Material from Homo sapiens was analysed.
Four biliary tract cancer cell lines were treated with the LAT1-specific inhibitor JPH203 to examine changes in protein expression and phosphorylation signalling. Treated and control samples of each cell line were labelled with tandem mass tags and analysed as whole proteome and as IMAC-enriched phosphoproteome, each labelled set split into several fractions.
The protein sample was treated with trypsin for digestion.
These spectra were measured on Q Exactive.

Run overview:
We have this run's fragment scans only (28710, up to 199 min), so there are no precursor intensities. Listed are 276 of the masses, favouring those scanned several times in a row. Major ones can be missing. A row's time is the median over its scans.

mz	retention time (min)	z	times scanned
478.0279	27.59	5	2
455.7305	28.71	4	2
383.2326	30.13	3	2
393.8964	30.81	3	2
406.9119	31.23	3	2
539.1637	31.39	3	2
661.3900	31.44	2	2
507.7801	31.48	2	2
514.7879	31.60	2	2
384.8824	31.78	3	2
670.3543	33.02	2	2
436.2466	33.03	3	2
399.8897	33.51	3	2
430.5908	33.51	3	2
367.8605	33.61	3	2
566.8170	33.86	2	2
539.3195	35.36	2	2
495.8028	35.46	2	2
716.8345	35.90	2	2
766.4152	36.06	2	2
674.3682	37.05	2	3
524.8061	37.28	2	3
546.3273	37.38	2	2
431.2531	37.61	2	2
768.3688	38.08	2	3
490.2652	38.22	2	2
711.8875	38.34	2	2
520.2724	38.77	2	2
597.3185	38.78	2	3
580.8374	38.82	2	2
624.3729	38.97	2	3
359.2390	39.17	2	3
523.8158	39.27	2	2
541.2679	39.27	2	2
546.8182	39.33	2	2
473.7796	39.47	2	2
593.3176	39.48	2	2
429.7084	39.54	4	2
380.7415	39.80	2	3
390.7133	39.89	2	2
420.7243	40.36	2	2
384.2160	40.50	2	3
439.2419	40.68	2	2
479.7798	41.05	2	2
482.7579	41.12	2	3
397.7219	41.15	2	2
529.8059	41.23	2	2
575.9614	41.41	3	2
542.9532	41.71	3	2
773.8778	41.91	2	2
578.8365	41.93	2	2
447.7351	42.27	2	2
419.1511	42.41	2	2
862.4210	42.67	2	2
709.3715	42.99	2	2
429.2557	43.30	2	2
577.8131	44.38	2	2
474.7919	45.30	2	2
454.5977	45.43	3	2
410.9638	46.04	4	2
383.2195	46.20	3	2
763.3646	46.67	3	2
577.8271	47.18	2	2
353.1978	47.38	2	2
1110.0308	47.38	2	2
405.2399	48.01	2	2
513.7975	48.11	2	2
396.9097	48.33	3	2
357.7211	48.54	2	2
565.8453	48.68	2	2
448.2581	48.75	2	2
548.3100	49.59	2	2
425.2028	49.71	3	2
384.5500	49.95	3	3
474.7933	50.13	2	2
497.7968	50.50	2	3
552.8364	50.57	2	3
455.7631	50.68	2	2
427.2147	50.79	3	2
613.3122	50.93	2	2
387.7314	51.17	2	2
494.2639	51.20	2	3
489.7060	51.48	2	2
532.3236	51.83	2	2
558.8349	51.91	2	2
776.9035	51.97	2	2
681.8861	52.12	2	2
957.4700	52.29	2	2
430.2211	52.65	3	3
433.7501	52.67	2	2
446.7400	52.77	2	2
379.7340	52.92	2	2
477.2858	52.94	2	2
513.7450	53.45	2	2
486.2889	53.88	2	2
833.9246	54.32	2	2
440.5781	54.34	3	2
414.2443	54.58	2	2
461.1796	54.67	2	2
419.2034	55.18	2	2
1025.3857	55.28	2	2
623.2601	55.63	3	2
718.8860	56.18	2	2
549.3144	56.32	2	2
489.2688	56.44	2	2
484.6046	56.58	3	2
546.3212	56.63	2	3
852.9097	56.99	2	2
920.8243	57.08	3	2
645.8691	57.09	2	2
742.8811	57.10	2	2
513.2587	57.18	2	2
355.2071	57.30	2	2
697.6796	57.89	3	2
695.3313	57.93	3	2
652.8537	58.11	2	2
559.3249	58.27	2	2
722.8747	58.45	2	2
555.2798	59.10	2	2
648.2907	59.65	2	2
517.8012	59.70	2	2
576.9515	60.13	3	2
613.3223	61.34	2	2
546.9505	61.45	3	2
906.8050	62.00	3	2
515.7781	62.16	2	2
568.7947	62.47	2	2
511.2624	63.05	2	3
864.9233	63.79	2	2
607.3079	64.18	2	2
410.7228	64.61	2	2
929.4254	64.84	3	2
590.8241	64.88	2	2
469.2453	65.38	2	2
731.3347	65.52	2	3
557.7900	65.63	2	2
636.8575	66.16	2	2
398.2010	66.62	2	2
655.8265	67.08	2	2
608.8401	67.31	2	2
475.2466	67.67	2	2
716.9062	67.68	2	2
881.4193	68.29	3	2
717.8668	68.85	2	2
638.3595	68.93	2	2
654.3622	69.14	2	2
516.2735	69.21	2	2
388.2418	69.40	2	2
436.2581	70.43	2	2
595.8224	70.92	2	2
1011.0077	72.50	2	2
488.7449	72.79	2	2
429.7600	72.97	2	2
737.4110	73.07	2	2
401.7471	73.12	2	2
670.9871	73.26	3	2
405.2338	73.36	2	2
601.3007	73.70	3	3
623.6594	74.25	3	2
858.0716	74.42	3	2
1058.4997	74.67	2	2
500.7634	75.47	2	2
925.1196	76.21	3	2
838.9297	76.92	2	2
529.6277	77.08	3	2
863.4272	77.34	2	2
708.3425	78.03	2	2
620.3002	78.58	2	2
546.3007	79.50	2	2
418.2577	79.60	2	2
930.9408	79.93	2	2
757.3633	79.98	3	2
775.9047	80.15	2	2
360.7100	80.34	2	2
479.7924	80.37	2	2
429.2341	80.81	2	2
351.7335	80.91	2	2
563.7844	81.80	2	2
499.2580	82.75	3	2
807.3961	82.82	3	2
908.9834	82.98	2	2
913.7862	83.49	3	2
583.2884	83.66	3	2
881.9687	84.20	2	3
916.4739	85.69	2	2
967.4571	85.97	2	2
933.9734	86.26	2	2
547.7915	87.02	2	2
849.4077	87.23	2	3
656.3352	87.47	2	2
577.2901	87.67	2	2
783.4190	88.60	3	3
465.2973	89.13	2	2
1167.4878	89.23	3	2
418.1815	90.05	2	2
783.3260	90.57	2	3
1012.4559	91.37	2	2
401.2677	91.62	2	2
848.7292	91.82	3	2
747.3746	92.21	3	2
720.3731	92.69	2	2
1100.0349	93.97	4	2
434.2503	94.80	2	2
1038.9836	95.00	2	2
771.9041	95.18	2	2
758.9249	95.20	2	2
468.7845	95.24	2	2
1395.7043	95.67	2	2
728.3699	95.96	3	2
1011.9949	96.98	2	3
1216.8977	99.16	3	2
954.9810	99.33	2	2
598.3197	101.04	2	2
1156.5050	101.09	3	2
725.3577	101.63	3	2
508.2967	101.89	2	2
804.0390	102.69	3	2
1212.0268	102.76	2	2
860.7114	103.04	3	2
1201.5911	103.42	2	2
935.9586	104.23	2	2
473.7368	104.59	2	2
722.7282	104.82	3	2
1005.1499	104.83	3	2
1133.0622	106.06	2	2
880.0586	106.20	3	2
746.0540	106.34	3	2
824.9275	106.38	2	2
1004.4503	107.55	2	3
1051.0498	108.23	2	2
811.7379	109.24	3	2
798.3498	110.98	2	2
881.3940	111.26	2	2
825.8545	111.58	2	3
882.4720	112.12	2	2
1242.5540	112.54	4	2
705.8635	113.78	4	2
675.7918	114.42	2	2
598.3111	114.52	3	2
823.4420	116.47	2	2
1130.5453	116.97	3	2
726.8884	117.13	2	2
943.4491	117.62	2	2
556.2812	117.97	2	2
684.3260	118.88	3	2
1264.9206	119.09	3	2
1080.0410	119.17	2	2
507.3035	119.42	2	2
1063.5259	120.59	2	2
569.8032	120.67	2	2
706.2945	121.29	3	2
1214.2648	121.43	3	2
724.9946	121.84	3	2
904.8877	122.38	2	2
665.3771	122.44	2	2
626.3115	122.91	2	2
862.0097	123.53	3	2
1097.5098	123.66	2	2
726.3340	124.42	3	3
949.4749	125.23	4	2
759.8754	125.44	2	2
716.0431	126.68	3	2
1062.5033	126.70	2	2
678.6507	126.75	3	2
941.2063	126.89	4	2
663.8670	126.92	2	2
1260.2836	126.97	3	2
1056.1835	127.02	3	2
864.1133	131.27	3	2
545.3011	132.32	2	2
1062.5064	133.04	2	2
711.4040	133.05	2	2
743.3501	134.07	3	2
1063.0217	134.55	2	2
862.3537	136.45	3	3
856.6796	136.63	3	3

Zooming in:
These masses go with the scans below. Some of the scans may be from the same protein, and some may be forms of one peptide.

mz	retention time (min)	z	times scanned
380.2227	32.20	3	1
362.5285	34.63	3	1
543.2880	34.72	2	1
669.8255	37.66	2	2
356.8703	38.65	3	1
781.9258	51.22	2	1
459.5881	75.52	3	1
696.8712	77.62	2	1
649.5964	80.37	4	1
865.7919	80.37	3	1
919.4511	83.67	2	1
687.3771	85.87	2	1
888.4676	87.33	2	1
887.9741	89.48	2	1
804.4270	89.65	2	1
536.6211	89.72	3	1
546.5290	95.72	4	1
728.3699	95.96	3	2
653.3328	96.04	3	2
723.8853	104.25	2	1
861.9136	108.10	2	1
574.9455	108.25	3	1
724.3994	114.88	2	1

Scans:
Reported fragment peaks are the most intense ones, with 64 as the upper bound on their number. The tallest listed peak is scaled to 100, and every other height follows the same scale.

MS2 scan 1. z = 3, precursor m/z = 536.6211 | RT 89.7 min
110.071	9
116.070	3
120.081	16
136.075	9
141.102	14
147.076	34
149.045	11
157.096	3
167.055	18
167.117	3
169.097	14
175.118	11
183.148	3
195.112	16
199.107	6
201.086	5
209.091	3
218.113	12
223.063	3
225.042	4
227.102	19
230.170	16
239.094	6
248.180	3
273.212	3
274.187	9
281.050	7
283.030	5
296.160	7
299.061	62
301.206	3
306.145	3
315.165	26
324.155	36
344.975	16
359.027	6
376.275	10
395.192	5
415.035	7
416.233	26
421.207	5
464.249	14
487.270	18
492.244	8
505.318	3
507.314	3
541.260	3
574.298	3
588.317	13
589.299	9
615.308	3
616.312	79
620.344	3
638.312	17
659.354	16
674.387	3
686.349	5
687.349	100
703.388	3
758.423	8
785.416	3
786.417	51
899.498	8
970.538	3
Interpreted peaks: 687.349 [b5] | 616.312 [b4] | 786.417 [b6] | 324.155 [int PPE] | 147.076 [y1] | 315.165 [y3] | 416.233 [b2] | 227.102 [int PE] | 487.270 [b3] | 638.312 [y6] | 195.112 [int PP] | 659.354 [a5] | 230.170 [intact tag] | 141.102 [int AP-28] | 169.097 [int AP] | 588.317 [a4] | 218.113 [y2] | 758.423 [a6] | 899.498 [b7] | 492.244 [int PPEPA] | 199.107 [int PE-28] | 421.207 [int PPEP] | 201.086 [y2-17] | 395.192 [int APPE] | 167.117 [int PP-28] | 301.206 [b1] | 306.145 [int PPE-18] | 209.091 [int PE-18] | 273.212 [a1] | 970.538 [b8] | 541.260 [y5]
Assignment: [TMT6plex]-ADAEAVLAPPEPAQ
Estimated confidence: confident
Lower-ranked matches: none
Protein: Immunity-related GTPase family Q protein (IRGQ, Q8WZA9)

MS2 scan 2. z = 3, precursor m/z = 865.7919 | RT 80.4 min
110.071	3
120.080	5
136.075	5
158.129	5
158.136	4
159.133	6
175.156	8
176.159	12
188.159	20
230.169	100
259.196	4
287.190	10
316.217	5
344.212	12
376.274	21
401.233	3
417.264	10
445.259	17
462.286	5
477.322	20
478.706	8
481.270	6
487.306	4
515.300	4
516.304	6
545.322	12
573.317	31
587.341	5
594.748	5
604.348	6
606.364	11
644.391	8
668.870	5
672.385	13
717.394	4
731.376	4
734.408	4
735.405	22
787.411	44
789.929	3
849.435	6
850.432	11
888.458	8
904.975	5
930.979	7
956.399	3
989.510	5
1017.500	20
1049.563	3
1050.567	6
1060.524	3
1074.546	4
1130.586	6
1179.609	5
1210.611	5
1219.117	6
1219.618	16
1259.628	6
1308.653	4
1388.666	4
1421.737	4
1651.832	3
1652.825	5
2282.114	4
Interpreted peaks: 230.169 [intact tag] | 787.411 [b6] | 573.317 [b4] | 735.405 [y4] | 376.274 [y1] | 1017.500 [b8] | 477.322 [y2] | 445.259 [b3] | 672.385 [b5] | 344.212 [b2] | 545.322 [a4] | 850.432 [y5] | 606.364 [y3] | 287.190 [b1] | 417.264 [a3] | 888.458 [b7] | 644.391 [a5] | 930.979 [b13^2] | 1130.586 [b9] | 1259.628 [b10] | 604.348 [y6^2] | 989.510 [a8] | 904.975 [y11^2] | 316.217 [a2] | 668.870 [y7^2] | 259.196 [a1] | 487.306 [int EK[TMT6plex]] | 1388.666 [b11] | 731.376 [int EEK[TMT6plex]D] | 717.394 [y4-18] | 789.929 [y9^2]
Assignment: [TMT6plex]-GGTQVDTEIEEK[TMT6plex]DEETK[TMT6plex]
Estimated confidence: confident
Lower-ranked matches: none
Protein: Fibronectin type-III domain-containing protein 3A (FNDC3A, Q9Y2H6)

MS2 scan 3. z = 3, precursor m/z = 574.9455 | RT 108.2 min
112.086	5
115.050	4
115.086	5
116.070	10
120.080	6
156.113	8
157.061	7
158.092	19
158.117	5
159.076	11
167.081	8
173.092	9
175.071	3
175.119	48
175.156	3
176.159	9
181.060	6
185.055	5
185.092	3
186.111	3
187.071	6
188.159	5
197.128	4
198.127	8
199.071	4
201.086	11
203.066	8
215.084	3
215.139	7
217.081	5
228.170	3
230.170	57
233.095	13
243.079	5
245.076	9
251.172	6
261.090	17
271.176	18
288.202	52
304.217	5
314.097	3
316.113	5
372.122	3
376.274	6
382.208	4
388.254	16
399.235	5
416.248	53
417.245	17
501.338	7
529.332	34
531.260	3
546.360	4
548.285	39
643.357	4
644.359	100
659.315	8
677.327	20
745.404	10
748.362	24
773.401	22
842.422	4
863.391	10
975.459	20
Interpreted peaks: 644.359 [b3] | 230.170 [intact tag] | 416.248 [b1] | 288.202 [y2] | 175.119 [y1] | 548.285 [y4] | 529.332 [b2] | 748.362 [y6] | 773.401 [b4] | 975.459 [b6] | 677.327 [y5] | 158.092 [y1-17] | 271.176 [y2-17] | 417.245 [y3] | 261.090 [int EM] | 388.254 [a1] | 233.095 [int EM-28] | 159.076 [int DA-28] | 201.086 [int AE] | 863.391 [y7] | 745.404 [a4] | 245.076 [int DE] | 173.092 [int AE-28] | 659.315 [y5-18] | 203.066 [int SD] | 501.338 [a2] | 187.071 [int DA] | 185.055 [int SD-18] | 217.081 [int ES] | 399.235 [y3-18] | 243.079 [int EM-18] | 112.086 [immonium R-17] | 316.113 [int DAE] | 199.071 [int ES-18] | 842.422 [b5-18] | 175.071 [int SD-28] | 531.260 [y4-17]
Assignment: [TMT6plex]-WLDESDAEMELR
Estimated confidence: confident
Lower-ranked matches: none
Protein: Very-long-chain (3R)-3-hydroxyacyl-CoA dehydratase 3 (HACD3, Q9P035)

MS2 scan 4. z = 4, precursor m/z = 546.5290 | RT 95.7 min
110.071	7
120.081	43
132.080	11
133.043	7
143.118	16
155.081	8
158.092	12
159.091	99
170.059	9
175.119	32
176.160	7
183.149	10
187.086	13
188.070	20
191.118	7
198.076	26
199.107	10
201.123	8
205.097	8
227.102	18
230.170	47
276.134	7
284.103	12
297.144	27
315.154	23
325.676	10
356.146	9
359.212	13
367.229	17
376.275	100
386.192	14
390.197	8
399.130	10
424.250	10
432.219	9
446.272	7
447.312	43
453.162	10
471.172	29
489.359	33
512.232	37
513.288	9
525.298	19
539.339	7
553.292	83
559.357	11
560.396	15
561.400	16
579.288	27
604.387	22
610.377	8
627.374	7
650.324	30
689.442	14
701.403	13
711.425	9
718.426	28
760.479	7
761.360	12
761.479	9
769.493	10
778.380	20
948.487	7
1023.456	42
Interpreted peaks: 553.292 [b3] | 230.170 [intact tag] | 120.081 [immonium F] | 1023.456 [b7] | 512.232 [b7^2] | 175.119 [y1] | 650.324 [y5] | 471.172 [int PEED] | 579.288 [y4] | 778.380 [y6] | 525.298 [a3] | 367.229 [b1] | 761.360 [y6-17] | 158.092 [y1-17] | 424.250 [b2] | 325.676 [b4^2] | 356.146 [int EPE] | 432.219 [y3] | 390.197 [b5^2] | 948.487 [y8] | 110.071 [immonium H]
Assignment: [TMT6plex]-HGEPEEDIVGLQAFQER
Estimated confidence: confident
Lower-ranked matches: none
Protein: Nuclear pore complex protein Nup155 (NUP155, O75694)

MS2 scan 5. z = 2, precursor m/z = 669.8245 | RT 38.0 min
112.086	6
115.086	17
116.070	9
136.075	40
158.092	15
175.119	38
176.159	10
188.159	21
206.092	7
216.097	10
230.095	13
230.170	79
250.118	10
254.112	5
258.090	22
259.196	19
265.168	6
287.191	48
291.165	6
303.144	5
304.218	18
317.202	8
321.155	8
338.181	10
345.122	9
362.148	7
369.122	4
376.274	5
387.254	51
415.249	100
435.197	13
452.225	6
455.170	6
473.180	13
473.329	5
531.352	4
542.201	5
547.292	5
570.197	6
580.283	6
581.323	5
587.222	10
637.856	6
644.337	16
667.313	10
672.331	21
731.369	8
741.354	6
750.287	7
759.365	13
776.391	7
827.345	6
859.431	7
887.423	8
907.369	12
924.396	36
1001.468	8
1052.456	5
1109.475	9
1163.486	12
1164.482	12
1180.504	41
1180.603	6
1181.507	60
Interpreted peaks: 415.249 [b2] | 230.170 [intact tag] | 387.254 [a2] | 287.191 [b1] | 136.075 [immonium Y] | 175.119 [y1] | 924.396 [y7] | 258.090 [int PC[Carbamidomethyl]] | 672.331 [b4] | 259.196 [a1] | 644.337 [a4] | 158.092 [y1-17] | 435.197 [y3-17] | 759.365 [b5] | 230.095 [int PC[Carbamidomethyl]-28] | 473.180 [int QPC[Carbamidomethyl]S] | 907.369 [y7-17] | 587.222 [int PC[Carbamidomethyl]SQN] | 667.313 [y5] | 338.181 [y2] | 216.097 [int SQ] | 345.122 [int PC[Carbamidomethyl]S] | 731.369 [a5] | 887.423 [b6] | 1001.468 [b7] | 321.155 [y2-17] | 750.287 [int PC[Carbamidomethyl]SQNY] | 859.431 [a6] | 580.283 [y4] | 112.086 [immonium R-17] | 827.345 [y6] | 452.225 [y3] | 741.354 [b5-18] | 1052.456 [y8]
Assignment: [TMT6plex]-GQPC[Carbamidomethyl]SQNYR
Estimated confidence: confident
Lower-ranked matches: none
Protein: Inorganic pyrophosphatase 2, mitochondrial (PPA2, Q9H2U2)

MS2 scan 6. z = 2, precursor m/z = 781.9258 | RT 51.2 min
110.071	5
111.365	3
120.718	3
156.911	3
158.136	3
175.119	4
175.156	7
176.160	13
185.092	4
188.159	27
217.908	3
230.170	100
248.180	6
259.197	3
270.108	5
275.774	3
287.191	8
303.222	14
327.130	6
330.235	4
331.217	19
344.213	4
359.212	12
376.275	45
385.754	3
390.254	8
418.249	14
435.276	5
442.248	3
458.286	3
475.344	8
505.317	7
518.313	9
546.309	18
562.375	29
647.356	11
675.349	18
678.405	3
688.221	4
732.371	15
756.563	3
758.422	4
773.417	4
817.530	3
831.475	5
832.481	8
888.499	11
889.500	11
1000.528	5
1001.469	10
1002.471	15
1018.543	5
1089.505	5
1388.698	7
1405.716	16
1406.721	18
Interpreted peaks: 230.170 [intact tag] | 376.275 [y1] | 562.375 [y3] | 331.217 [b1] | 675.349 [b4] | 546.309 [b3] | 732.371 [b5] | 418.249 [b2] | 303.222 [a1] | 889.500 [y7 13C] | 647.356 [a4] | 888.499 [y7] | 1001.469 [b8] | 518.313 [a3] | 390.254 [a2] | 475.344 [y2] | 327.130 [int GPGD] | 831.475 [y6] | 270.108 [int PGD] | 773.417 [prec-17^2]
Assignment: [TMT6plex]-TSQEGPGDSVK[TMT6plex]
Estimated confidence: confident
Lower-ranked matches: none
Protein: Kinesin light chain 4 (KLC4, Q9NSK0)

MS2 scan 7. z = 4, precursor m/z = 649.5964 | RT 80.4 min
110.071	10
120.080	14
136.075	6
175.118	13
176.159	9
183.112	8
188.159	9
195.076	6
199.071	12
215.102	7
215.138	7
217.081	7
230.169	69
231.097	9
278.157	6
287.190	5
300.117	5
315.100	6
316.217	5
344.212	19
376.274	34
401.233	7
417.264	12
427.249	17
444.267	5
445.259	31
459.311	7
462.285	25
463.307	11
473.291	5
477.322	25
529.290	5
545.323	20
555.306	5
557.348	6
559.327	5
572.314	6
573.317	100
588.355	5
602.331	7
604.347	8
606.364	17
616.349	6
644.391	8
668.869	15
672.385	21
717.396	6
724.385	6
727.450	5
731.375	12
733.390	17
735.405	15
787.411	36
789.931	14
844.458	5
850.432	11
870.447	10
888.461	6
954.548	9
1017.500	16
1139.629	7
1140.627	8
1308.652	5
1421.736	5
Same neutral mass as scan 2, in a different charge state and at about the same time. Shared peaks include scan 2's y1, y2, y3, y4, y5, y6^2, y7^2 and y9^2.
Interpreted peaks: 573.317 [b4] | 230.169 [intact tag] | 787.411 [b6] | 376.274 [y1] | 445.259 [b3] | 477.322 [y2] | 672.385 [b5] | 545.323 [a4] | 344.212 [b2] | 733.390 [y8^2] | 427.249 [b3-18] | 606.364 [y3] | 1017.500 [b8] | 668.869 [y7^2] | 735.405 [y4] | 789.931 [y9^2] | 731.375 [int EEK[TMT6plex]D] | 417.264 [a3] | 199.071 [int DT-18] | 850.432 [y5] | 870.447 [b7-18] | 231.097 [int TE] | 604.347 [y6^2] | 644.391 [a5] | 602.331 [int EK[TMT6plex]D] | 215.102 [int VD] | 459.311 [y2-18] | 217.081 [int DT] | 888.461 [b7] | 717.396 [y4-18] | 616.349 [int EEK[TMT6plex]] | 724.385 [y8-18^2] | 588.355 [y3-18] | 555.306 [b4-18] | 473.291 [int K[TMT6plex]D] | 316.217 [a2] | 287.190 [b1]
Assignment: [TMT6plex]-GGTQVDTEIEEK[TMT6plex]DEETK[TMT6plex]
Estimated confidence: confident
Lower-ranked matches: none
Protein: Fibronectin type-III domain-containing protein 3A (FNDC3A, Q9Y2H6)

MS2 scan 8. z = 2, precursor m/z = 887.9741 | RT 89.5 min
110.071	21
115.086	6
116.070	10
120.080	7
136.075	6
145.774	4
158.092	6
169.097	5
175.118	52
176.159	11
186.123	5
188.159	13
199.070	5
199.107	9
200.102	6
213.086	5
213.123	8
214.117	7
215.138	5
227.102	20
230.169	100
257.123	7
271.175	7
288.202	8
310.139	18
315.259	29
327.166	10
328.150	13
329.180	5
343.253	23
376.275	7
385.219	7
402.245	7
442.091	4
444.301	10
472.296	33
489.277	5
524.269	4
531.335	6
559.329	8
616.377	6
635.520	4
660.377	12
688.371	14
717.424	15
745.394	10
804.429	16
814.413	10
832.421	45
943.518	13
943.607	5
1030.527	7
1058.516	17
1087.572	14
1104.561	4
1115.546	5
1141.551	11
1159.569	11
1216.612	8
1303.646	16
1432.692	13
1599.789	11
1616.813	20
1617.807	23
Interpreted peaks: 230.169 [intact tag] | 175.118 [y1] | 832.421 [b6] | 472.296 [b2] | 315.259 [a1] | 343.253 [b1] | 227.102 [int PE] | 310.139 [int PET-18] | 1058.516 [b8] | 804.429 [a6] | 1303.646 [y12] | 717.424 [y6] | 688.371 [b4] | 1087.572 [y10] | 943.518 [y8] | 1432.692 [y13] | 328.150 [int PET] | 660.377 [a4] | 1159.569 [b9] | 1141.551 [b9-18] | 814.413 [b6-18] | 444.301 [a2] | 745.394 [b5] | 199.107 [int PE-28] | 559.329 [b3] | 1216.612 [y11] | 288.202 [y2] | 1030.527 [a8] | 271.175 [y2-17] | 402.245 [y3] | 385.219 [y3-17] | 531.335 [a3] | 158.092 [y1-17] | 616.377 [y5] | 215.138 [int TL] | 329.180 [int LTN]
Assignment: [TMT6plex]-LESEGSPETLTNLR
Estimated confidence: confident
Lower-ranked matches: none
Protein: Very-long-chain (3R)-3-hydroxyacyl-CoA dehydratase 3 (HACD3, Q9P035)

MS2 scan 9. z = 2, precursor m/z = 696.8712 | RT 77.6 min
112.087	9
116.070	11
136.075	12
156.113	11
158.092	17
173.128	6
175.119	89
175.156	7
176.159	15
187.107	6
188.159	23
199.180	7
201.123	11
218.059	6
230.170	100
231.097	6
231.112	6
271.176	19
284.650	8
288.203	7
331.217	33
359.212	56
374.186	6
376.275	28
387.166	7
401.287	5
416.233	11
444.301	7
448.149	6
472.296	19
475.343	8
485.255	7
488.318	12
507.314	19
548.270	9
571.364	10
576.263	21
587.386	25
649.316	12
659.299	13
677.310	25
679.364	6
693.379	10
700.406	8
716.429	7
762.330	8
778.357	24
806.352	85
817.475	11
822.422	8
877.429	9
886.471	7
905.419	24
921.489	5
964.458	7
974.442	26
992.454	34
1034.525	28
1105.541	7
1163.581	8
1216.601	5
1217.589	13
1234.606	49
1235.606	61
Interpreted peaks: 230.170 [intact tag] | 175.119 [y1] | 806.352 [b5] | 359.212 [b1] | 992.454 [b7] | 331.217 [a1] | 1034.525 [y9] | 974.442 [b7-18] | 677.310 [b4] | 587.386 [y5] | 778.357 [a5] | 905.419 [b6] | 576.263 [b3] | 271.176 [y2-17] | 158.092 [y1-17] | 659.299 [b4-18] | 649.316 [a4] | 488.318 [y4] | 817.475 [y7] | 416.233 [b2] | 201.123 [int SL] | 112.087 [immonium R-17] | 548.270 [a3] | 877.429 [a6] | 1105.541 [b8] | 964.458 [a7] | 288.203 [y2] | 716.429 [y6] | 448.149 [int GC[Carbamidomethyl]TE] | 218.059 [int GC[Carbamidomethyl]] | 187.107 [int VS] | 231.097 [int TE] | 173.128 [int SL-28] | 401.287 [y3]
Assignment: [TMT6plex]-EGC[Carbamidomethyl]TEVSLLR
Estimated confidence: confident
Lower-ranked matches: none
Protein: Heterogeneous nuclear ribonucleoprotein U-like protein 2 (HNRNPUL2, Q1KMD3)

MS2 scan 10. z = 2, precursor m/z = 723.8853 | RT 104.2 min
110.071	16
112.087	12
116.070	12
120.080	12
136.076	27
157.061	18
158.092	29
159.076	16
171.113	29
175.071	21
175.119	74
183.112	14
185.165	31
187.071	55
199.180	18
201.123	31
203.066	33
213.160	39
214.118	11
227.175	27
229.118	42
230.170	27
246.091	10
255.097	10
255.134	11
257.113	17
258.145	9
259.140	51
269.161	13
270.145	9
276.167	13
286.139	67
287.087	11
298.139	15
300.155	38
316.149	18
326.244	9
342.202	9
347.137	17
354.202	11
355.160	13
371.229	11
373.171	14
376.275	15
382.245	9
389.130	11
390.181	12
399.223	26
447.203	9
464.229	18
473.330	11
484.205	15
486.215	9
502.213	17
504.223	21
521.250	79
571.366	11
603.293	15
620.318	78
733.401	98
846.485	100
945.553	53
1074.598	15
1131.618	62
Interpreted peaks: none made
Assignment: none found

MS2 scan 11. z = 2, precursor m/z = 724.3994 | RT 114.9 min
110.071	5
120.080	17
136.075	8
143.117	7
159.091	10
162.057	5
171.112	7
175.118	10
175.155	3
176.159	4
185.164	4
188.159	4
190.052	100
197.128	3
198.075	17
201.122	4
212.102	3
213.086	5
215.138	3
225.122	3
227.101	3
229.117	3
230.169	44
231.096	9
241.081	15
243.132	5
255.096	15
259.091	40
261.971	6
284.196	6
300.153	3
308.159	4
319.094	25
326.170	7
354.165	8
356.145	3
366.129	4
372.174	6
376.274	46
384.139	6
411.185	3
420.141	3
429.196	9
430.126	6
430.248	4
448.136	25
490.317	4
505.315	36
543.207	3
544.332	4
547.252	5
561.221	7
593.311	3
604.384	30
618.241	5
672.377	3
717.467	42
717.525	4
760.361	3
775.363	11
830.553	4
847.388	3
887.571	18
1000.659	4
Interpreted peaks: 190.052 [b1] | 376.274 [y1] | 230.169 [intact tag] | 717.467 [y4] | 259.091 [int EE] | 505.315 [y2] | 604.384 [y3] | 448.136 [b3] | 319.094 [b2] | 887.571 [y6] | 241.081 [int EE-18] | 255.096 [b2-64] | 429.196 [int EEIG] | 231.096 [int EE-28] | 354.165 [int EEI-18] | 171.112 [int IG] | 143.117 [int IG-28] | 561.221 [b4] | 384.139 [b3-64] | 372.174 [int EEI] | 284.196 [int IGI] | 430.126 [b3-18] | 618.241 [b5] | 243.132 [int EI] | 162.057 [a1] | 1000.659 [y7] | 201.122 [int VE-28] | 830.553 [y5] | 229.117 [int VE] | 543.207 [b4-18] | 300.153 [int EIG] | 420.141 [a3] | 225.122 [int EI-18] | 215.138 [int EI-28]
Assignment: [Acetyl]-M[Oxidation]EEIGILVEK[TMT6plex]
Estimated confidence: confident
Lower-ranked matches: none
Protein: 26S proteasome regulatory subunit 6B (PSMC4, P43686)

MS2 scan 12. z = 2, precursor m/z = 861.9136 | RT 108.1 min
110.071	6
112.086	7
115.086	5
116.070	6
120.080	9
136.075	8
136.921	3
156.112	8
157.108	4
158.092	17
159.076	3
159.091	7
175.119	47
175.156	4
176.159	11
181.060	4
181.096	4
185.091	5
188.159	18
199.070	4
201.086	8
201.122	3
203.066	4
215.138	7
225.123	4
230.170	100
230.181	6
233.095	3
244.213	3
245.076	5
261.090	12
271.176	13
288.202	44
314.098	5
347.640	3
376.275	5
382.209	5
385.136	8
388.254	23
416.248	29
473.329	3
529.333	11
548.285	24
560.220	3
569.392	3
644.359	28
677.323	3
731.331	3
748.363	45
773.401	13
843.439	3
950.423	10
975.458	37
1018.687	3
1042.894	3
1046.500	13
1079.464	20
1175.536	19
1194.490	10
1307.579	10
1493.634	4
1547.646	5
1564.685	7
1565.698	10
Same neutral mass as scan 3, at another charge and at about the same time. Shared peaks include scan 3's b3, b4, b6, y1, y2, y4, y5 and y6.
Interpreted peaks: 230.170 [intact tag] | 175.119 [y1] | 748.363 [y6] | 288.202 [y2] | 975.458 [b6] | 416.248 [b1] | 644.359 [b3] | 548.285 [y4] | 388.254 [a1] | 1079.464 [y9] | 1175.536 [b8] | 158.092 [y1-17] | 773.401 [b4] | 1046.500 [b7] | 271.176 [y2-17] | 261.090 [int EM] | 529.333 [b2] | 1194.490 [y10] | 1307.579 [y11] | 950.423 [y8] | 201.086 [int AE] | 112.086 [immonium R-17] | 159.091 [immonium W] | 245.076 [int DE] | 157.108 [y1-18] | 203.066 [int SD] | 677.323 [y5] | 233.095 [int EM-28] | 731.331 [y6-17]
Assignment: [TMT6plex]-WLDESDAEMELR
Estimated confidence: confident
Lower-ranked matches: none
Protein: Very-long-chain (3R)-3-hydroxyacyl-CoA dehydratase 3 (HACD3, Q9P035)

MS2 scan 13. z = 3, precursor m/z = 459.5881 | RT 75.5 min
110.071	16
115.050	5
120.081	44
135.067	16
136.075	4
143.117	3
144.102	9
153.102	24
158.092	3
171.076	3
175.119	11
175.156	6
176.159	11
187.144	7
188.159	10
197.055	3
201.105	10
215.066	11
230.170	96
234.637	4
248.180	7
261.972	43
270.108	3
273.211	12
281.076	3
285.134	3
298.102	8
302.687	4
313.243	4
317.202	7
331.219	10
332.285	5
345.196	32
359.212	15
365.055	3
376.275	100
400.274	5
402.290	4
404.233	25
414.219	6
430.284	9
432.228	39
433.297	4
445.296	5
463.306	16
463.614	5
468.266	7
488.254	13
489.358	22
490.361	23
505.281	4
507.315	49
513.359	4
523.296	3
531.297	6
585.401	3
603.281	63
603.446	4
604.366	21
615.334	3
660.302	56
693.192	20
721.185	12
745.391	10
Interpreted peaks: 376.275 [y1] | 230.170 [intact tag] | 603.281 [b3] | 660.302 [b4] | 507.315 [y2] | 604.366 [y3] | 359.212 [b1] | 488.254 [b2] | 331.219 [a1] | 302.687 [y3^2]
Assignment: [TMT6plex]-EEN[Deamidated]GIPMK[TMT6plex]
Estimated confidence: confident
Lower-ranked matches: none
Protein: Inorganic pyrophosphatase 2, mitochondrial (PPA2, Q9H2U2)

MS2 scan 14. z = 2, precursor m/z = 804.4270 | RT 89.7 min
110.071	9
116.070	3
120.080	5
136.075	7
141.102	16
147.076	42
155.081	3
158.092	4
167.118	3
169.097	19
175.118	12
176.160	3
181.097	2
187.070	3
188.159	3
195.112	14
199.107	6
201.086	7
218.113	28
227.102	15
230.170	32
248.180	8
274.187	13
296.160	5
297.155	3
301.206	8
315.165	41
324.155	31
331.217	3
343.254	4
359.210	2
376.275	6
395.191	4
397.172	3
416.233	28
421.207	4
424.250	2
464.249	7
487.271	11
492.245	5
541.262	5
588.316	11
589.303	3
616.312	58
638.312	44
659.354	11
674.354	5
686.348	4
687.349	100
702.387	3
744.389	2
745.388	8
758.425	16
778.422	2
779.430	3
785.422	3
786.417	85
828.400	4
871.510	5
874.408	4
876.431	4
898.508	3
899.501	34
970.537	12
Same neutral mass as scan 1, in a different charge state and at about the same time. The peaks in common include scan 1's b6, b7, b8, y1, y2, y3, y5 and y6.
Interpreted peaks: 687.349 [b5] | 786.417 [b6] | 616.312 [b4] | 638.312 [y6] | 147.076 [y1] | 315.165 [y3] | 899.501 [b7] | 230.170 [intact tag] | 324.155 [int PPE] | 416.233 [b2] | 218.113 [y2] | 169.097 [int AP] | 141.102 [int AP-28] | 758.425 [a6] | 227.102 [int PE] | 195.112 [int PP] | 970.537 [b8] | 659.354 [a5] | 487.271 [b3] | 588.316 [a4] | 301.206 [b1] | 201.086 [y2-17] | 199.107 [int PE-28] | 541.262 [y5] | 871.510 [a7] | 492.245 [int PPEPA] | 421.207 [int PPEP] | 395.191 [int APPE] | 297.155 [y3-18] | 187.070 [int DA] | 167.118 [int PP-28]
Assignment: [TMT6plex]-ADAEAVLAPPEPAQ
Estimated confidence: confident
Lower-ranked matches: none
Protein: Immunity-related GTPase family Q protein (IRGQ, Q8WZA9)

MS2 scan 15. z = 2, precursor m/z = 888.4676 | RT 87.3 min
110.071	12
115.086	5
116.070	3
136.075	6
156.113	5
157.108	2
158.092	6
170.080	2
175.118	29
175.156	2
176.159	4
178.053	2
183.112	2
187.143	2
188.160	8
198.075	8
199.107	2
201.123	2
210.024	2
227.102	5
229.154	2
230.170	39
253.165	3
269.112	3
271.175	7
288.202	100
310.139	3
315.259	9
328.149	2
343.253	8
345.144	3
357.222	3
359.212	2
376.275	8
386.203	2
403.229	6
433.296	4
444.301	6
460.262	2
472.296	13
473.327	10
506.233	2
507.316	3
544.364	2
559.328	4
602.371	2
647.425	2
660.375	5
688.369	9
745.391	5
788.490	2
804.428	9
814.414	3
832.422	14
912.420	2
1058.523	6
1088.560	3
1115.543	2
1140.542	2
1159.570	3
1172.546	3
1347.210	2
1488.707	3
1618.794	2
Relative to scan 8, the neutral mass is about 0.99 Da heavier. Shared peaks include scan 8's b3, b4, b5, b6, b8, b9, y1 and y2. Moved by the same mass: scan 8's y3 to 403.229, y10 to 1088.560.
Interpreted peaks: 288.202 [y2] | 230.170 [intact tag] | 175.118 [y1] | 832.422 [b6] | 472.296 [b2] | 315.259 [a1] | 804.428 [a6] | 688.369 [b4] | 343.253 [b1] | 271.175 [y2-17] | 158.092 [y1-17] | 1058.523 [b8] | 444.301 [a2] | 403.229 [y3] | 745.391 [b5] | 660.375 [a4] | 227.102 [int PE] | 559.328 [b3] | 1159.570 [b9] | 310.139 [int PET-18] | 814.414 [b6-18] | 1088.560 [y10] | 328.149 [int PET] | 157.108 [y1-18] | 386.203 [y3-17] | 199.107 [int PE-28]
Assignment: [TMT6plex]-LESEGSPETLTN[Deamidated]LR
Estimated confidence: confident
Lower-ranked matches: none
Protein: Very-long-chain (3R)-3-hydroxyacyl-CoA dehydratase 3 (HACD3, Q9P035)

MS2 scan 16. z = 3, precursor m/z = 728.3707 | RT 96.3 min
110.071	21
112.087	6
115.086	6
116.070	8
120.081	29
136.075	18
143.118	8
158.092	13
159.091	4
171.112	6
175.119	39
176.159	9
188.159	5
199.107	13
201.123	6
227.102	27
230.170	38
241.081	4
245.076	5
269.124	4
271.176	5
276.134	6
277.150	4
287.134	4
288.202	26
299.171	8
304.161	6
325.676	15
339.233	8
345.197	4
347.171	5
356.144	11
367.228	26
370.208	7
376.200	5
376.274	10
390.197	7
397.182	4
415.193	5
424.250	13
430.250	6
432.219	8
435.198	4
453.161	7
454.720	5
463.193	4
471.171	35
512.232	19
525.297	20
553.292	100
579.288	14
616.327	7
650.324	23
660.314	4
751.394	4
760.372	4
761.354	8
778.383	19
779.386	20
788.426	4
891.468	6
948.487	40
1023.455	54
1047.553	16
The same neutral mass as scan 4, at another charge. Recurring here: that scan's b7, b7^2, y1, y3, y4, y5, y6 and y8.
Interpreted peaks: 553.292 [b3] | 1023.455 [b7] | 948.487 [y8] | 175.119 [y1] | 230.170 [intact tag] | 471.171 [int PEED] | 120.081 [immonium F] | 227.102 [int EP] | 367.228 [b1] | 650.324 [y5] | 110.071 [immonium H] | 779.386 [b5] | 525.297 [a3] | 778.383 [y6] | 512.232 [b7^2] | 1047.553 [y9] | 325.676 [b4^2] | 579.288 [y4] | 158.092 [y1-17] | 424.250 [b2] | 199.107 [int EP-28] | 356.144 [int EPE] | 143.118 [int GL-28] | 761.354 [y6-17] | 299.171 [int GLQ] | 339.233 [a1] | 432.219 [y3] | 370.208 [int GLQA] | 390.197 [b5^2] | 112.087 [immonium R-17] | 304.161 [y2] | 891.468 [y7] | 171.112 [int GL] | 276.134 [int FQ] | 245.076 [int ED] | 415.193 [y3-17] | 454.720 [b6^2] | 347.171 [int QAF] | 277.150 [b3^2] | 751.394 [a5] | 287.134 [y2-17] | 760.372 [y6-18]
Assignment: [TMT6plex]-HGEPEEDIVGLQAFQER
Estimated confidence: confident
Lower-ranked matches: none
Protein: Nuclear pore complex protein Nup155 (NUP155, O75694)

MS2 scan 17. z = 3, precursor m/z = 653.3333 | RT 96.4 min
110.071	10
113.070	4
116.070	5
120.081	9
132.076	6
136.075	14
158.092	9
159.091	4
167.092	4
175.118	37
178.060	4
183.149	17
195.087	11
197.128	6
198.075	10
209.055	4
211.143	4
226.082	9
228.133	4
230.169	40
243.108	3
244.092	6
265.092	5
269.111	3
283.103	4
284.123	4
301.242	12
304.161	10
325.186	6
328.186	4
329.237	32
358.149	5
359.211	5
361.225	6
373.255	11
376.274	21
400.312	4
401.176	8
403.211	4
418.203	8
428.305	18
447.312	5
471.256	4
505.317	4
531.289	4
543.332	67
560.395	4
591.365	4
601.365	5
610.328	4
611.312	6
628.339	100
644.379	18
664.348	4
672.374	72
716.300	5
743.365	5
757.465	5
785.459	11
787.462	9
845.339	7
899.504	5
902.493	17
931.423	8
Interpreted peaks: 628.339 [y5] | 672.374 [b4] | 543.332 [b3] | 230.169 [intact tag] | 175.118 [y1] | 329.237 [b1] | 428.305 [b2] | 644.379 [a4] | 183.149 [int PI-28] | 301.242 [a1] | 785.459 [b5] | 304.161 [y2] | 226.082 [int NE-18] | 158.092 [y1-17] | 401.176 [y3-17] | 418.203 [y3] | 931.423 [y8] | 244.092 [int NE] | 611.312 [y5-17] | 325.186 [int PIN] | 743.365 [y6] | 757.465 [a5] | 899.504 [b6] | 610.328 [y5-18] | 400.312 [a2] | 531.289 [y4] | 211.143 [int PI] | 228.133 [int IN] | 243.108 [int NQ]
Assignment: [TMT6plex]-VVDEINQGMDPINER
Estimated confidence: confident
Lower-ranked matches: none
Protein: Structural maintenance of chromosomes protein 5 (SMC5, Q8IY18)

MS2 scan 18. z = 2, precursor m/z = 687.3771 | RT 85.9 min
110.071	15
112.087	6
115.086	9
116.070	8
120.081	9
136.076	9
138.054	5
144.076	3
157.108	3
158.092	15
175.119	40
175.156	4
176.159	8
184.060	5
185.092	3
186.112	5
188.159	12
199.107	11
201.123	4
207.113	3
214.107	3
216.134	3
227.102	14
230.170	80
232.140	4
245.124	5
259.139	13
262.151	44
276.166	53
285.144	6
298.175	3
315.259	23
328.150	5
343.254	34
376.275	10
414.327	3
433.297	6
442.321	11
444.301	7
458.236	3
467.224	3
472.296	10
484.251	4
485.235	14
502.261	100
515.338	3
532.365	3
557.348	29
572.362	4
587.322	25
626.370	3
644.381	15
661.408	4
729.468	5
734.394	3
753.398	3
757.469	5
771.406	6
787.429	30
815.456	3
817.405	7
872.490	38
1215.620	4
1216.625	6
Interpreted peaks: 502.261 [y4] | 230.170 [intact tag] | 276.166 [y2] | 175.119 [y1] | 872.490 [b6] | 343.254 [b1] | 557.348 [b3] | 315.259 [a1] | 644.381 [b4] | 158.092 [y1-17] | 227.102 [int PE] | 485.235 [y4-17] | 259.139 [y2-17] | 199.107 [int PE-28] | 442.321 [b2] | 817.405 [y7] | 112.087 [immonium R-17] | 328.150 [int PET] | 729.468 [a5] | 757.469 [b5] | 201.123 [int SL] | 484.251 [y4-18] | 626.370 [b4-18] | 157.108 [y1-18] | 414.327 [a2]
Assignment: [TMT6plex]-LVDSLDPETR
Estimated confidence: confident
Lower-ranked matches: none
Protein: Mitochondrial intermediate peptidase (MIPEP, Q99797)

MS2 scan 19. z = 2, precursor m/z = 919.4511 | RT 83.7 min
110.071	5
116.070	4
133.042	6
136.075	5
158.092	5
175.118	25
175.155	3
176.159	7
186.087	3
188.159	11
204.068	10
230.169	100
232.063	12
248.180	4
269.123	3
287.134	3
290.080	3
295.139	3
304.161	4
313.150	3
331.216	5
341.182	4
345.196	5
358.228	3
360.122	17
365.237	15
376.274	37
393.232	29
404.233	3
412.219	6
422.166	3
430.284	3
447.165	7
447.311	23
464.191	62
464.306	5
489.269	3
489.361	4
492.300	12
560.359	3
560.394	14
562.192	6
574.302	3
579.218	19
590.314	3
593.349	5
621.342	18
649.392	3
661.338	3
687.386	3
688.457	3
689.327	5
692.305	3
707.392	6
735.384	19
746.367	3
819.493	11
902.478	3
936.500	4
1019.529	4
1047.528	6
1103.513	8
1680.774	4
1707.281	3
Interpreted peaks: 230.169 [intact tag] | 464.191 [y3] | 393.232 [b1] | 175.118 [y1] | 735.384 [b4] | 579.218 [y4] | 621.342 [b3] | 365.237 [a1] | 492.300 [b2] | 1103.513 [y9] | 447.165 [y3-17] | 707.392 [a4] | 562.192 [y4-17] | 1047.528 [b7] | 133.042 [immonium C(cam)] | 412.219 [int PSQV] | 593.349 [a3] | 158.092 [y1-17] | 136.075 [immonium Y] | 464.306 [a2] | 1019.529 [a7] | 304.161 [y2] | 313.150 [int PSQ] | 692.305 [y5] | 290.080 [int C[Carbamidomethyl]E] | 287.134 [y2-17] | 295.139 [int PSQ-18]
Assignment: [TMT6plex]-YVENPSQVLN[Deamidated]C[Carbamidomethyl]ER
Estimated confidence: confident
Lower-ranked matches: none
Protein: Nuclear pore complex protein Nup155 (NUP155, O75694)

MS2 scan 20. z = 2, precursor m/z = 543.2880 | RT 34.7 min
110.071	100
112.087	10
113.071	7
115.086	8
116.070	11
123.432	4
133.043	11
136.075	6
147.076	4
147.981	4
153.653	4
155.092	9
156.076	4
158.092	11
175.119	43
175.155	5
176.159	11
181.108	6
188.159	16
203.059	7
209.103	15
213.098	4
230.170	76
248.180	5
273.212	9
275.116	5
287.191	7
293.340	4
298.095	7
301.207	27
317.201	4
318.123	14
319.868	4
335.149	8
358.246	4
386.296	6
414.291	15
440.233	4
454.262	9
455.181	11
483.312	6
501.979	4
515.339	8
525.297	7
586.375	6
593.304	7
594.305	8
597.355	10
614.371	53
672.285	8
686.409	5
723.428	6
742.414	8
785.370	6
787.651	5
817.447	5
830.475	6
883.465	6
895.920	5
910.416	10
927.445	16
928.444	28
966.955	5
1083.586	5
Interpreted peaks: 110.071 [immonium H] | 230.170 [intact tag] | 614.371 [b4] | 175.119 [y1] | 301.207 [b1] | 209.103 [int AH] | 414.291 [b2] | 318.123 [y2-17] | 158.092 [y1-17] | 455.181 [y3-17] | 133.043 [immonium C(cam)] | 112.087 [immonium R-17] | 273.212 [a1] | 515.339 [a3] | 335.149 [y2] | 672.285 [y5] | 298.095 [int HC[Carbamidomethyl]] | 386.296 [a2] | 586.375 [a4] | 785.370 [y6] | 181.108 [int AH-28]
Assignment: [TMT6plex]-ALEAHC[Carbamidomethyl]R
Estimated confidence: probable
Lower-ranked matches: none
Protein: Isoform 4 of Serine/threonine-protein phosphatase 2A 56 kDa regulatory subunit gamma isoform (PPP2R5C, Q13362-4) (or a close relative)

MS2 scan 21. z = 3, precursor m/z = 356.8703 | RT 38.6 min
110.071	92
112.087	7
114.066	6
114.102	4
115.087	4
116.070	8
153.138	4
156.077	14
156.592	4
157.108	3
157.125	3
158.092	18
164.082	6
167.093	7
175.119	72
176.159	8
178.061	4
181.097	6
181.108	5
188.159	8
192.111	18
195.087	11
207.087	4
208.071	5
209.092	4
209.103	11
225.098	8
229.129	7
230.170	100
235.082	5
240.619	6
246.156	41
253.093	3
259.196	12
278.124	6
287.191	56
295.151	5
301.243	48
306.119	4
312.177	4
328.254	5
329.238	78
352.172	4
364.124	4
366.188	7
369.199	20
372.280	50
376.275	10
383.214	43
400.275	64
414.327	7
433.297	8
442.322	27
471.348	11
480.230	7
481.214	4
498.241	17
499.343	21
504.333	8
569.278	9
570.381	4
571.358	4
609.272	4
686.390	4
Interpreted peaks: 230.170 [intact tag] | 110.071 [immonium H] | 329.238 [b1] | 175.119 [y1] | 301.243 [a1] | 383.214 [y3] | 442.322 [b2] | 158.092 [y1-17] | 192.111 [y3^2] | 498.241 [y4] | 209.103 [int AH] | 366.188 [y3-17] | 112.087 [immonium R-17] | 480.230 [y4-18] | 414.327 [a2] | 240.619 [y4-18^2] | 181.108 [int AH-28] | 295.151 [y2-17] | 686.390 [b4] | 156.592 [y2^2] | 571.358 [b3] | 312.177 [y2] | 481.214 [y4-17] | 609.272 [y5-18] | 157.108 [y1-18]
Assignment: [TMT6plex]-VLEDAHR
Estimated confidence: confident
Lower-ranked matches: none
Protein: Uncharacterized protein C1orf50 (C1orf50, Q9BV19)

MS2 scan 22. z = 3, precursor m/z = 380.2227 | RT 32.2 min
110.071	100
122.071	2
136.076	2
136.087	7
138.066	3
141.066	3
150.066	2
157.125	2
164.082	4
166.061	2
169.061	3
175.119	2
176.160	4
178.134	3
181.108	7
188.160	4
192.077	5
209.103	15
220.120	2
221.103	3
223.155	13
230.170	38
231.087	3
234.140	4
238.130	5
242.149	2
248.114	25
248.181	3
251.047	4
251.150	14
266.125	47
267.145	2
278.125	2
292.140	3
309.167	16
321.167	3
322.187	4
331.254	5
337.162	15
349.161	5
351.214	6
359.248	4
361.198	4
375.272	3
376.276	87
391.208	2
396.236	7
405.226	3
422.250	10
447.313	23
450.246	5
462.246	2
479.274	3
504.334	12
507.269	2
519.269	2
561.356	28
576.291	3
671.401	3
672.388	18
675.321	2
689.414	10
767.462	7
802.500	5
Interpreted peaks: 110.071 [immonium H] | 376.276 [y1] | 266.125 [int GAH] | 230.170 [intact tag] | 561.356 [y4] | 447.313 [y2] | 672.388 [y5-17] | 309.167 [a4] | 209.103 [int AH] | 337.162 [b4] | 251.150 [int HL] | 223.155 [int HL-28] | 504.334 [y3] | 689.414 [y5] | 422.250 [a5] | 181.108 [int AH-28] | 802.500 [y6] | 450.246 [b5] | 322.187 [int AHL] | 359.248 [y1-17] | 242.149 [int LQ] | 675.321 [b8-17]
Assignment: AGAHLQGGAK[TMT6plex]
Estimated confidence: probable
Lower-ranked matches: none
Protein: Glyceraldehyde-3-phosphate dehydrogenase (GAPDH, P04406)

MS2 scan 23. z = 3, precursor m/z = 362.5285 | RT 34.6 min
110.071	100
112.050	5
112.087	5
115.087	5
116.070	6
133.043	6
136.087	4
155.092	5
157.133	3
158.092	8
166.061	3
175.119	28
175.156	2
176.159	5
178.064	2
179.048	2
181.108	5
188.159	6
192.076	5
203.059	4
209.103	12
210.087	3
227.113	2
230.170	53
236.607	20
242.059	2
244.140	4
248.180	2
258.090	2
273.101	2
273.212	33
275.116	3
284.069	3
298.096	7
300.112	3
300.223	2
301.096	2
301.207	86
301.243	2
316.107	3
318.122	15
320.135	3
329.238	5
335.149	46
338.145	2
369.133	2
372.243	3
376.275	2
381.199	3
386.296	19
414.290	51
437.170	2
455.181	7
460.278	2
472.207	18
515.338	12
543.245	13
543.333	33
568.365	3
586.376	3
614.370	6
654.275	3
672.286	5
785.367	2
The same neutral mass as scan 20, at another charge and at about the same time. Shared peaks include that scan's b1, b2, b4, y1, y2, y5 and y6.
Interpreted peaks: 110.071 [immonium H] | 301.207 [b1] | 230.170 [intact tag] | 414.290 [b2] | 335.149 [y2] | 543.333 [b3] | 273.212 [a1] | 175.119 [y1] | 236.607 [y3^2] | 386.296 [a2] | 472.207 [y3] | 318.122 [y2-17] | 543.245 [y4] | 209.103 [int AH] | 515.338 [a3] | 158.092 [y1-17] | 455.181 [y3-17] | 298.096 [int HC[Carbamidomethyl]] | 614.370 [b4] | 133.043 [immonium C(cam)] | 112.087 [immonium R-17] | 181.108 [int AH-28] | 672.286 [y5] | 654.275 [y5-18] | 320.135 [int EAH-18] | 586.376 [a4] | 785.367 [y6] | 369.133 [int AHC[Carbamidomethyl]] | 338.145 [int EAH]
Assignment: [TMT6plex]-ALEAHC[Carbamidomethyl]R
Estimated confidence: confident
Lower-ranked matches: none
Protein: Isoform 4 of Serine/threonine-protein phosphatase 2A 56 kDa regulatory subunit gamma isoform (PPP2R5C, Q13362-4) (or a close relative)

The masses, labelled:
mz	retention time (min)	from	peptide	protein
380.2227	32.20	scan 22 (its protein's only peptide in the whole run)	AGAHLQGGAK[TMT6plex]	GAPDH (rests on one peptide)
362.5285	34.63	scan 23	[TMT6plex]-ALEAHC[Carbamidomethyl]R	PPP2R5C (or a close relative)
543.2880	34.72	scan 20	[TMT6plex]-ALEAHC[Carbamidomethyl]R	PPP2R5C (or a close relative)
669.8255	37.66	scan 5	[TMT6plex]-GQPC[Carbamidomethyl]SQNYR	PPA2
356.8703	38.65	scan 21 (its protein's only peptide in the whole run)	[TMT6plex]-VLEDAHR	C1orf50 (rests on one peptide)
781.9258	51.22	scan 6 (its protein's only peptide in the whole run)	[TMT6plex]-TSQEGPGDSVK[TMT6plex]	KLC4 (rests on one peptide)
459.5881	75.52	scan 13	[TMT6plex]-EEN[Deamidated]GIPMK[TMT6plex]	PPA2
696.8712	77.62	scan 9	[TMT6plex]-EGC[Carbamidomethyl]TEVSLLR	HNRNPUL2
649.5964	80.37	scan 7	[TMT6plex]-GGTQVDTEIEEK[TMT6plex]DEETK[TMT6plex]	FNDC3A
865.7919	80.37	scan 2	[TMT6plex]-GGTQVDTEIEEK[TMT6plex]DEETK[TMT6plex]	FNDC3A
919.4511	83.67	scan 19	[TMT6plex]-YVENPSQVLN[Deamidated]C[Carbamidomethyl]ER	NUP155
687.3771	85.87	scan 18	[TMT6plex]-LVDSLDPETR	MIPEP
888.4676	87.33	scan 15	[TMT6plex]-LESEGSPETLTN[Deamidated]LR	HACD3
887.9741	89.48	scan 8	[TMT6plex]-LESEGSPETLTNLR	HACD3
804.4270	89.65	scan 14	[TMT6plex]-ADAEAVLAPPEPAQ	IRGQ
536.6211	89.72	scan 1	[TMT6plex]-ADAEAVLAPPEPAQ	IRGQ
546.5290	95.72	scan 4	[TMT6plex]-HGEPEEDIVGLQAFQER	NUP155
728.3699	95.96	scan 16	[TMT6plex]-HGEPEEDIVGLQAFQER	NUP155
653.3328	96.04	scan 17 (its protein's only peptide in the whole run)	[TMT6plex]-VVDEINQGMDPINER	SMC5 (rests on one peptide)
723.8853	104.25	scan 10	unlabelled	-
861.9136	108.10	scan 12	[TMT6plex]-WLDESDAEMELR	HACD3
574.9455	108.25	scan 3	[TMT6plex]-WLDESDAEMELR	HACD3
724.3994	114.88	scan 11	[Acetyl]-M[Oxidation]EEIGILVEK[TMT6plex]	PSMC4

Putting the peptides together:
- Scans 3, 8, 12 and 15: 2 peptides of Very-long-chain (3R)-3-hydroxyacyl-CoA dehydratase 3 (HACD3, Q9P035). These scans cover residues 110-121 and 133-146 of its 362 residues.
- Scans 4, 16 and 19: 2 peptides of Nuclear pore complex protein Nup155 (NUP155, O75694). These scans cover residues 952-968 and 1334-1346 of its 1391 residues.
- Scans 5 and 13: 2 peptides of Inorganic pyrophosphatase 2, mitochondrial (PPA2, Q9H2U2). These scans cover residues 41-49 and 74-81 of its 334 residues.